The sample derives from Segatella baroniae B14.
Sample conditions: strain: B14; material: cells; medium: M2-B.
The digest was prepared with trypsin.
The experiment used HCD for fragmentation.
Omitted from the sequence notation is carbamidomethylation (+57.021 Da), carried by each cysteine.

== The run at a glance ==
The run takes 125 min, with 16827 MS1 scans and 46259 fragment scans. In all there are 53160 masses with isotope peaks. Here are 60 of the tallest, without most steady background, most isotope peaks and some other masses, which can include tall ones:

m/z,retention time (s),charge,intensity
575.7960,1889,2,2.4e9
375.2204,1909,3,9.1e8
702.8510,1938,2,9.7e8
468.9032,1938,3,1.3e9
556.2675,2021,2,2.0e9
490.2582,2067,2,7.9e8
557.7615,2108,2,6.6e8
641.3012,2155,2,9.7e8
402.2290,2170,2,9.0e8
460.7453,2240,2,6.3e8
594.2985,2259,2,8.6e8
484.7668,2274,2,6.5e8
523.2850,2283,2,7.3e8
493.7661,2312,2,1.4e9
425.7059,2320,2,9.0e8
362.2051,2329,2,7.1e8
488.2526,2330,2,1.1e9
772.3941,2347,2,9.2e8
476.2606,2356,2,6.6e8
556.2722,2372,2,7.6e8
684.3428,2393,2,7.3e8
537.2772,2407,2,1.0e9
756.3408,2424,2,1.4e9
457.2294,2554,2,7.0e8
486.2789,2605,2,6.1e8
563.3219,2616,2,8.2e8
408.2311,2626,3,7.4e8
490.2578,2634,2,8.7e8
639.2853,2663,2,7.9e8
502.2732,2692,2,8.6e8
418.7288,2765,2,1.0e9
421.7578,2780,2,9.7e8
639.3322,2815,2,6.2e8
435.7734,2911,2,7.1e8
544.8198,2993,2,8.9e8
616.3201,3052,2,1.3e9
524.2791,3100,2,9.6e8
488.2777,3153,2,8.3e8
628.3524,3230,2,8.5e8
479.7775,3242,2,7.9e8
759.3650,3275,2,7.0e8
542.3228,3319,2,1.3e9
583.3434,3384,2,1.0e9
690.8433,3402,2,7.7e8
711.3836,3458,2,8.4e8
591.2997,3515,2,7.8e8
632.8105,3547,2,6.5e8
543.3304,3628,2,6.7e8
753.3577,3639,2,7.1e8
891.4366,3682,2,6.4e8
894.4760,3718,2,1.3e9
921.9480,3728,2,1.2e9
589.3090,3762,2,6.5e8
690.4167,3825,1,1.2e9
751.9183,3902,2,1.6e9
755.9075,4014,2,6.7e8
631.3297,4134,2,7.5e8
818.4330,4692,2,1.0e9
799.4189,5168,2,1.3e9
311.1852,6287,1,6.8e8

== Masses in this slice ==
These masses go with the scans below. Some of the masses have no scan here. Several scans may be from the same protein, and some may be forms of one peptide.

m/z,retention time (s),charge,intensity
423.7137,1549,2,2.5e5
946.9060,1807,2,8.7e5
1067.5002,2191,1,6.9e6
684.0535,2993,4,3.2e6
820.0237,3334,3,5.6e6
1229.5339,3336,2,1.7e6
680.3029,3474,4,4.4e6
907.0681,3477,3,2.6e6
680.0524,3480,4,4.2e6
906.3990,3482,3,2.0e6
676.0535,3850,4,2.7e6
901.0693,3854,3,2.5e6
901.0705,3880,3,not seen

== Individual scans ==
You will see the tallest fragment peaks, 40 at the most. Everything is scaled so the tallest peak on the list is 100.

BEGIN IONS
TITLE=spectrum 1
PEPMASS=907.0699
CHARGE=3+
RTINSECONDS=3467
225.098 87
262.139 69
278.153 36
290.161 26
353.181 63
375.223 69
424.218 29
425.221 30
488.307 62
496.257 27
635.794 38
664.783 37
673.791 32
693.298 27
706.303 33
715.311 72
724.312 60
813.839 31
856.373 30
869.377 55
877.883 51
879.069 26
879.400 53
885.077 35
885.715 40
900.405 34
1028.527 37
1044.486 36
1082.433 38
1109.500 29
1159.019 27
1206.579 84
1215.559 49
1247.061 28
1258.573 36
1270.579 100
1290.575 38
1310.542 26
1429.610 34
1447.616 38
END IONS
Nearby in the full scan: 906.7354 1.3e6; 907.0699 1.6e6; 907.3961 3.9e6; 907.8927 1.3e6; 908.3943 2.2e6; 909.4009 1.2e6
Explained peaks:
ion	m/z
y2	278.153
y3	425.221
y4	496.257
y9	1044.486
y11	1270.579
y11 2+	635.794
y22 2+	1247.061
y23 2+	1290.575
b2	225.098
b12 2+	673.791
b13	1447.616
b13 2+	724.312
y11-CH4SO	1206.579
y23-CH4SO 2+	1258.573
b12-H2O 2+	664.783
b13-H2O	1429.610
b13-H2O 2+	715.311
precursor-H2O 3+	900.405
Proposed peptide: HSLYGNRDDNSSTPESNSLM[Oxidation]AFMK via the M+2 peak, 0.90
From: Putative lipoprotein (PBR_0668, D8DZR1, Segatella baroniae)

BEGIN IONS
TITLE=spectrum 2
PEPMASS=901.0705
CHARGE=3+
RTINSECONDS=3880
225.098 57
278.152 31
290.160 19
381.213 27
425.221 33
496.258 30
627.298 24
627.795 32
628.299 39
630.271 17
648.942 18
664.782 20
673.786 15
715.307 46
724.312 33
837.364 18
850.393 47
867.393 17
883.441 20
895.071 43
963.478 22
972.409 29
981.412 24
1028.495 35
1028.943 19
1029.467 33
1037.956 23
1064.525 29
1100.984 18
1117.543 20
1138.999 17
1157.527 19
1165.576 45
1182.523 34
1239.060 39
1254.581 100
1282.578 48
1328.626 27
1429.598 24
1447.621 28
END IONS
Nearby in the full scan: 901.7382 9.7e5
Explained peaks:
ion	m/z
y2	278.152
y3	425.221
y4	496.258
y5	627.298
y9	1028.495
y10	1157.527
y11	1254.581
y11 2+	627.795
y20 2+	1100.984
y21 2+	1182.523
y22 2+	1239.060
y23 2+	1282.578
b2	225.098
b11 2+	630.271
b12 2+	673.786
b13	1447.621
b13 2+	724.312
b15 2+	837.364
b18 2+	981.412
b19 2+	1037.956
b21 2+	1138.999
b12-H2O 2+	664.782
b13-H2O	1429.598
b13-H2O 2+	715.307
b18-H2O 2+	972.409
b19-H2O 2+	1028.943
precursor-H2O 3+	895.071
y11 2+ isotope	628.299
Proposed peptide: HSLYGNRDDNSSTPESNSLMAFMK, 0.99
From: Putative lipoprotein (PBR_0668, D8DZR1, Segatella baroniae)

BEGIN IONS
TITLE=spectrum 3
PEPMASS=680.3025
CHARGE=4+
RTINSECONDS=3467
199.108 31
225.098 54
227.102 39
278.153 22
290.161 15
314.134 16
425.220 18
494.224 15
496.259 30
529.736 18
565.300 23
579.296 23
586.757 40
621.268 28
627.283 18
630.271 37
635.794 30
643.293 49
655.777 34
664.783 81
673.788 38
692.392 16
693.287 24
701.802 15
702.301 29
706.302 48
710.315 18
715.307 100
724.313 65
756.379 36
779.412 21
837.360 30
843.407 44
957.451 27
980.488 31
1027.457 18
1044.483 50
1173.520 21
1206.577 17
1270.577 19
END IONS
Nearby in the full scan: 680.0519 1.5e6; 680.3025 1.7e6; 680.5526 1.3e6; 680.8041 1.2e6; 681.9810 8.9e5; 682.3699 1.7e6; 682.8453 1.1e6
Explained peaks:
ion	m/z
y2	278.153
y3	425.220
y4	496.259
y5	643.293
y6	756.379
y7	843.407
y8	957.451
y9	1044.483
y10	1173.520
y11	1270.577
y11 2+	635.794
b2	225.098
b9 2+	529.736
b10 2+	586.757
b11 2+	630.271
b12 2+	673.788
b13 2+	724.313
b15 2+	837.360
y5-CH4SO	579.296
y7-CH4SO	779.412
y9-CH4SO	980.488
y9-NH3	1027.457
y11-CH4SO	1206.577
y11-NH3 2+	627.283
b11-H2O 2+	621.268
b12-H2O 2+	664.783
b13-H2O 2+	715.307
TP internal	199.108
PE internal	227.102
PES internal	314.134
Proposed peptide: HSLYGNRDDNSSTPESNSLM[Oxidation]AFMK via the M+1 peak, 0.99
From: Putative lipoprotein (PBR_0668, D8DZR1, Segatella baroniae)

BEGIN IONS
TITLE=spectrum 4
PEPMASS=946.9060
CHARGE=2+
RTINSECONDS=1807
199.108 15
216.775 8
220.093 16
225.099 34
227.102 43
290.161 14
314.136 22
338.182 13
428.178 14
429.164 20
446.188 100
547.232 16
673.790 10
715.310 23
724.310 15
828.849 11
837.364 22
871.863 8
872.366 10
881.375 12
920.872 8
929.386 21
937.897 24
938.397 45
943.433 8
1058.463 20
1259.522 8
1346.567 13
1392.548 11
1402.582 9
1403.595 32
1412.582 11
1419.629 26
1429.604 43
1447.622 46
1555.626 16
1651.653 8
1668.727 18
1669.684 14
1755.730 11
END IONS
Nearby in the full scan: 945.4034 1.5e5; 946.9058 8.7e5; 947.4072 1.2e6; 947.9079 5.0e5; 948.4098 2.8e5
Compared with scan 2, the neutral mass is about 808.39 Da lighter. Shared peaks include scan 2's b2, b12 2+, b13, b13 2+ and b15 2+. Moved by the same mass: scan 2's y11 to 446.188 (y4 here).
Explained peaks:
ion	m/z
y2	220.093
y4	446.188
y5	547.232
y13	1392.548
y14	1555.626
y15	1668.727
y16	1755.730
b2	225.099
b3	338.182
b8	943.433
b9	1058.463
b11	1259.522
b12	1346.567
b12 2+	673.790
b13	1447.622
b13 2+	724.310
b15 2+	837.364
y4-H2O	428.178
y4-NH3	429.164
y15-NH3	1651.653
b13-H2O	1429.604
b13-H2O 2+	715.310
b15-NH3 2+	828.849
b16-H2O 2+	871.863
b16-NH3 2+	872.366
a13	1419.629
precursor-H2O 2+	937.897
precursor-NH3 2+	938.397
TP internal	199.108
PE internal	227.102
PES internal	314.136
Proposed peptide: HSLYGNRDDNSSTPESN, 0.99
From: Putative lipoprotein (PBR_0668, D8DZR1, Segatella baroniae)

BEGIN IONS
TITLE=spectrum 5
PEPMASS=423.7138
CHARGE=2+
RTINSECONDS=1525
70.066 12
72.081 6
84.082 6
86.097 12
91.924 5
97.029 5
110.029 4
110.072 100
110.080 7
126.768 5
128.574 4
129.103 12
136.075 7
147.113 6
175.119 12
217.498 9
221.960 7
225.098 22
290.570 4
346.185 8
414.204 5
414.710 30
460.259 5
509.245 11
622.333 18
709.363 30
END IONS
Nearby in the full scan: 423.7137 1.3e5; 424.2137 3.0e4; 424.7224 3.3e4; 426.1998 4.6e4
Compared with scan 4, the neutral mass is about 1046.38 Da lighter. Recurring here: that scan's b2. Moved by the same mass: that scan's y14 to 509.245 (y4 here), y15 to 622.333 (y5 here), y16 to 709.363 (y6 here).
Explained peaks:
ion	m/z
y1	175.119
y3	346.185
y4	509.245
y5	622.333
y6	709.363
b2	225.098
precursor-H2O 2+	414.710
Imm-L/I	86.097
Imm-H	110.072
Imm-Y	136.075
Proposed peptide: HSLYGNR, 0.99
From: Putative lipoprotein (PBR_0668, D8DZR1, Segatella baroniae)

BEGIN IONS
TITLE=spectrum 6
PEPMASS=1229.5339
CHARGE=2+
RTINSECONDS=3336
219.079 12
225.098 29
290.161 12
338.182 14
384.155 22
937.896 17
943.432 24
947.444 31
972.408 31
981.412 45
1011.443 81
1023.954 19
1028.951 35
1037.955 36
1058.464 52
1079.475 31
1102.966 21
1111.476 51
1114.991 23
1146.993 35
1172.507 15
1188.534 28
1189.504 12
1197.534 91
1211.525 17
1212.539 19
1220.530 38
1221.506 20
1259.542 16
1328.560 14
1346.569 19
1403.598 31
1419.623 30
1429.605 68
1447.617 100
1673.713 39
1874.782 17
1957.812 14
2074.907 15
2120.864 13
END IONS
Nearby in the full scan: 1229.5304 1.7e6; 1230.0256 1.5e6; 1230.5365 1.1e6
Compared with scan 2, this peptide measures about 243.14 Da lighter. Recurring here: scan 2's b2, b13, b18 2+ and b19 2+. Moved by the same mass: scan 2's y5 to 384.155 (y3 here), y11 to 1011.443 (y9 here).
Explained peaks:
ion	m/z
y3	384.155
y9	1011.443
y18	1957.812
y19	2120.864
b2	225.098
b3	338.182
b8	943.432
b9	1058.464
b10	1172.507
b11	1259.542
b12	1346.569
b13	1447.617
b15	1673.713
b17	1874.782
b17 2+	937.896
b18 2+	981.412
b19	2074.907
b19 2+	1037.955
b20 2+	1111.476
b21 2+	1146.993
y9-CH4SO	947.444
b12-H2O	1328.560
b13-H2O	1429.605
b18-H2O 2+	972.408
b19-H2O 2+	1028.951
b20-NH3 2+	1102.966
a13	1419.623
precursor-CH4SO 2+	1197.534
precursor-H2O 2+	1220.530
M[Oxidation]A internal	219.079
Proposed peptide: HSLYGNRDDNSSTPESNSLM[Oxidation]AF, 0.99
From: Putative lipoprotein (PBR_0668, D8DZR1, Segatella baroniae)

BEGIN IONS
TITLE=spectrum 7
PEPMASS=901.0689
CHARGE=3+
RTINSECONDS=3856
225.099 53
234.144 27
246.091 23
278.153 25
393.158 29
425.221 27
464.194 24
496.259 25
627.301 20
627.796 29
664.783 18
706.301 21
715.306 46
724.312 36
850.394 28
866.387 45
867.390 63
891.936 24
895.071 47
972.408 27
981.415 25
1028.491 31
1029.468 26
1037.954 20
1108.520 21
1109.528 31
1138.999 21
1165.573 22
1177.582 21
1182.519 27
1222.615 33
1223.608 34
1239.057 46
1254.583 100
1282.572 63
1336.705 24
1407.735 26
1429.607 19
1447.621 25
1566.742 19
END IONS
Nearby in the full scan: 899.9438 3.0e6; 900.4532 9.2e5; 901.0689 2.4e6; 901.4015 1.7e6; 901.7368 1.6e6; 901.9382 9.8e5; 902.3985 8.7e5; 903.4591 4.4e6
The same precursor as scan 2 and at about the same time. Recurring here: scan 2's y4, y5, y9, y11, y11 2+, y21 2+, y22 2+ and y23 2+.
Explained peaks:
ion	m/z
y2	278.153
y3	425.221
y4	496.259
y5	627.301
y9	1028.491
y11	1254.583
y11 2+	627.796
y21 2+	1182.519
y22 2+	1239.057
y23 2+	1282.572
b2	225.099
b13	1447.621
b13 2+	724.312
b18 2+	981.415
b19 2+	1037.954
b21 2+	1138.999
b12-H2O 2+	664.783
b13-H2O	1429.607
b13-H2O 2+	715.306
b18-H2O 2+	972.408
precursor-H2O 3+	895.071
Proposed peptide: HSLYGNRDDNSSTPESNSLMAFMK, 0.90
From: Putative lipoprotein (PBR_0668, D8DZR1, Segatella baroniae)

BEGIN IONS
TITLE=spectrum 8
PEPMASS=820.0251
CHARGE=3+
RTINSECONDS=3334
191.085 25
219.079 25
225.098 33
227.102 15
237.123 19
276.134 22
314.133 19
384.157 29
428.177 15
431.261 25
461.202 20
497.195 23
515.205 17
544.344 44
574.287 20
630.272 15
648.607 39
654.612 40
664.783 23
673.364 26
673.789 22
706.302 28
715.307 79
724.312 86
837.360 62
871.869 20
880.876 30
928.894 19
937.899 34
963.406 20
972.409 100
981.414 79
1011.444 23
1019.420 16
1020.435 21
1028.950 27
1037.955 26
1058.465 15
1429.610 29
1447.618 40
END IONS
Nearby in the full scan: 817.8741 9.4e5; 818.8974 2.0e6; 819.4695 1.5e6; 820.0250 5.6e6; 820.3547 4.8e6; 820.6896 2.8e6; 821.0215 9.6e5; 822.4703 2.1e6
Same neutral mass as scan 6, in a different charge state and at about the same time. Recurring here: that scan's b2, b9, b13, b17 2+, b18 2+, b19 2+, y3 and y9.
Explained peaks:
ion	m/z
y2	237.123
y3	384.157
y9	1011.444
b2	225.098
b9	1058.465
b11 2+	630.272
b12 2+	673.789
b13	1447.618
b13 2+	724.312
b15 2+	837.360
b16 2+	880.876
b17 2+	937.899
b18 2+	981.414
b19 2+	1037.955
b12-H2O 2+	664.783
b13-H2O	1429.610
b13-H2O 2+	715.307
b16-H2O 2+	871.869
b17-H2O 2+	928.894
b18-H2O 2+	972.409
b19-H2O 2+	1028.950
M[Oxidation]A-CO internal	191.085
M[Oxidation]A internal	219.079
PE internal	227.102
PES internal	314.133
PESN internal	428.177
Proposed peptide: HSLYGNRDDNSSTPESNSLM[Oxidation]AF, 0.99
From: Putative lipoprotein (PBR_0668, D8DZR1, Segatella baroniae)

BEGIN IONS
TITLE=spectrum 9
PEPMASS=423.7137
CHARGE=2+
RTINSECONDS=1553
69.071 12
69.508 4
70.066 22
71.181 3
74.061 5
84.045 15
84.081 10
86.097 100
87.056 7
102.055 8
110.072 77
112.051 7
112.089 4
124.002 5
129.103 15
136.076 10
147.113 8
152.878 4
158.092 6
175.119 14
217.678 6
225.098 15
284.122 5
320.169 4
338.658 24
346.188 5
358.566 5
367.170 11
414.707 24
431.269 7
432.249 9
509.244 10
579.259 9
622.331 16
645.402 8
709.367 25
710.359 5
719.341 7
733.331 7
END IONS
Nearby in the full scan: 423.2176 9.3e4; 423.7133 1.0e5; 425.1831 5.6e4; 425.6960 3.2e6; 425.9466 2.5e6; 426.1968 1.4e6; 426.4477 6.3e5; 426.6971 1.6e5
Same precursor as scan 5 and at about the same time. The peaks in common include that scan's b2, y1, y3, y4, y5 and y6.
Explained peaks:
ion	m/z
y1	175.119
y3	346.188
y4	509.244
y5	622.331
y6	709.367
b2	225.098
y1-NH3	158.092
b3-H2O	320.169
precursor-H2O 2+	414.707
Imm-L/I	86.097
Imm-N	87.056
Imm-H	110.072
Imm-R-NH3	112.089
Imm-Y	136.076
Proposed peptide: HSLYGNR, 0.99
From: Putative lipoprotein (PBR_0668, D8DZR1, Segatella baroniae)

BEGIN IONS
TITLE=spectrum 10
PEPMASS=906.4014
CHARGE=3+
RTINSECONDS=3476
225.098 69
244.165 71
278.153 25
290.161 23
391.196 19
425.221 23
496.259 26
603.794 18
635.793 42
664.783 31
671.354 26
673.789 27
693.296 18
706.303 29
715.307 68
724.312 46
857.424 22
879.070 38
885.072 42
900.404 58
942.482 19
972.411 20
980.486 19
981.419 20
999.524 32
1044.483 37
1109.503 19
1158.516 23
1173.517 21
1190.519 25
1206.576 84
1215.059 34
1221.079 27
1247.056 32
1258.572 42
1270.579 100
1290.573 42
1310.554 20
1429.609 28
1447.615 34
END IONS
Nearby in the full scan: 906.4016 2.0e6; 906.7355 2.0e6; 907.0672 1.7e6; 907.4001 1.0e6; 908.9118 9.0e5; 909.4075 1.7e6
Against scan 2, the neutral mass is about 15.99 Da heavier. The peaks in common include scan 2's b2, b12 2+, b13, b13 2+, b18 2+, y2, y3 and y4. Moved by the same mass, divided by the ion's charge: that scan's y9 to 1044.483, y10 to 1173.517, y11 to 1270.579, y11 2+ to 635.793, y21 2+ to 1190.519.
Explained peaks:
ion	m/z
y2	278.153
y3	425.221
y4	496.259
y9	1044.483
y10	1173.517
y11	1270.579
y11 2+	635.793
y21 2+	1190.519
y22 2+	1247.056
y23 2+	1290.573
b2	225.098
b12 2+	673.789
b13	1447.615
b13 2+	724.312
b18 2+	981.419
y9-CH4SO	980.486
y11-CH4SO	1206.576
y11-CH4SO 2+	603.794
y21-CH4SO 2+	1158.516
y22-CH4SO 2+	1215.059
y23-CH4SO 2+	1258.572
b12-H2O 2+	664.783
b13-H2O	1429.609
b13-H2O 2+	715.307
b18-H2O 2+	972.411
precursor-CH4SO 3+	885.072
precursor-H2O 3+	900.404
Proposed peptide: HSLYGNRDDNSSTPESNSLM[Oxidation]AFMK, 0.90
From: Putative lipoprotein (PBR_0668, D8DZR1, Segatella baroniae)

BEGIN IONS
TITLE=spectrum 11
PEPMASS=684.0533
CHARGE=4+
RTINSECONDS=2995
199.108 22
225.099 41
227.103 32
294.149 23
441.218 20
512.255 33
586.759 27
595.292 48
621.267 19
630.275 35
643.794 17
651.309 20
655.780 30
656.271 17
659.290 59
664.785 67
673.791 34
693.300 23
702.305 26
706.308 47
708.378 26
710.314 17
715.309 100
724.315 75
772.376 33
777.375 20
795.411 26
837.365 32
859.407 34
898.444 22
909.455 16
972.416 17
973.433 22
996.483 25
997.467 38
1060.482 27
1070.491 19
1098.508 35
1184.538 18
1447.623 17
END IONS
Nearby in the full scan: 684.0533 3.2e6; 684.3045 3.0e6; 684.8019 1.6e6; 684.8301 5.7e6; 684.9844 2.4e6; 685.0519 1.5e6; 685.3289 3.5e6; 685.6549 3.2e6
Compared with scan 10, the neutral mass is about 16.00 Da heavier. The peaks in common include that scan's b2, b12 2+, b13 and b13 2+. Moved by the same mass, divided by the ion's charge: that scan's y2 to 294.149, y3 to 441.218, y4 to 512.255, y9 to 1060.482, y11 2+ to 643.794.
Explained peaks:
ion	m/z
y2	294.149
y3	441.218
y4	512.255
y5	659.290
y6	772.376
y7	859.407
y9	1060.482
y11 2+	643.794
b2	225.099
b10 2+	586.759
b11 2+	630.275
b12 2+	673.791
b13	1447.623
b13 2+	724.315
b15 2+	837.365
y5-CH4SO	595.292
y6-CH4SO	708.378
y7-CH4SO	795.411
y8-CH4SO	909.455
y9-CH4SO	996.483
b11-H2O 2+	621.267
b12-H2O 2+	664.785
b13-H2O 2+	715.309
b18-H2O 2+	972.416
TP internal	199.108
PE internal	227.103
Proposed peptide: HSLYGNRDDNSSTPESNSLM[Oxidation]AFM[Oxidation]K, 0.99
From: Putative lipoprotein (PBR_0668, D8DZR1, Segatella baroniae)

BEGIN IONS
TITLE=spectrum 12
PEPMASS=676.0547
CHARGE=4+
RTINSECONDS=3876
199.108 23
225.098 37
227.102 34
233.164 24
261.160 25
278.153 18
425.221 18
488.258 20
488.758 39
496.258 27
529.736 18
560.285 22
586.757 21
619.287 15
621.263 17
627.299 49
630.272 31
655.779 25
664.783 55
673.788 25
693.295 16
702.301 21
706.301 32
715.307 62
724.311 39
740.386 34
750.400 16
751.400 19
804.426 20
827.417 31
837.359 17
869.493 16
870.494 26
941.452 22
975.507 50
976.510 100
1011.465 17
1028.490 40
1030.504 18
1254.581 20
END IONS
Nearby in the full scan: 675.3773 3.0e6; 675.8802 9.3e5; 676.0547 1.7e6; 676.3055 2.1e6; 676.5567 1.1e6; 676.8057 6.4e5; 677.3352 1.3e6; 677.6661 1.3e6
The same neutral mass as scan 2, at another charge and at about the same time. The peaks in common include that scan's b13 2+, b15 2+, y2, y3, y4, y5, y9 and y11.
Explained peaks:
ion	m/z
y2	278.153
y3	425.221
y4	496.258
y5	627.299
y6	740.386
y7	827.417
y8	941.452
y9	1028.490
y11	1254.581
b2	225.098
b9 2+	529.736
b10 2+	586.757
b11 2+	630.272
b12 2+	673.788
b13 2+	724.311
b15 2+	837.359
y9-NH3	1011.465
y11-NH3 2+	619.287
b11-H2O 2+	621.263
b12-H2O 2+	664.783
TP internal	199.108
PE internal	227.102
Proposed peptide: HSLYGNRDDNSSTPESNSLMAFMK, 0.99
From: Putative lipoprotein (PBR_0668, D8DZR1, Segatella baroniae)

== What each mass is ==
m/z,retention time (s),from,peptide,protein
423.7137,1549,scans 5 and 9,HSLYGNR,Putative lipoprotein (D8DZR1)
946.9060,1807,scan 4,HSLYGNRDDNSSTPESN,Putative lipoprotein (D8DZR1)
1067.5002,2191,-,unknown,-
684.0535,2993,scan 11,HSLYGNRDDNSSTPESNSLM[Oxidation]AFM[Oxidation]K,Putative lipoprotein (D8DZR1)
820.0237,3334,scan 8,HSLYGNRDDNSSTPESNSLM[Oxidation]AF,Putative lipoprotein (D8DZR1)
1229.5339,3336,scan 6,HSLYGNRDDNSSTPESNSLM[Oxidation]AF,Putative lipoprotein (D8DZR1)
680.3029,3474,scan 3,HSLYGNRDDNSSTPESNSLM[Oxidation]AFMK via the M+1 peak,Putative lipoprotein (D8DZR1)
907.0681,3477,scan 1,HSLYGNRDDNSSTPESNSLM[Oxidation]AFMK via the M+2 peak,Putative lipoprotein (D8DZR1)
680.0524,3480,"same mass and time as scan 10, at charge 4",HSLYGNRDDNSSTPESNSLM[Oxidation]AFMK,Putative lipoprotein (D8DZR1)
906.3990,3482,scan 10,HSLYGNRDDNSSTPESNSLM[Oxidation]AFMK,Putative lipoprotein (D8DZR1)
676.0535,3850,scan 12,HSLYGNRDDNSSTPESNSLMAFMK,Putative lipoprotein (D8DZR1)
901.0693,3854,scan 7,HSLYGNRDDNSSTPESNSLMAFMK,Putative lipoprotein (D8DZR1)
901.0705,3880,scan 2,HSLYGNRDDNSSTPESNSLMAFMK,Putative lipoprotein (D8DZR1)

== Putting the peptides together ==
- Scans 1, 2, 3, 4, 5, 6, 7, 8, 9, 10, 11 and 12: 4 peptides of Putative lipoprotein (PBR_0668, D8DZR1, Segatella baroniae). These scans cover residues 344-367 of its 434 residues.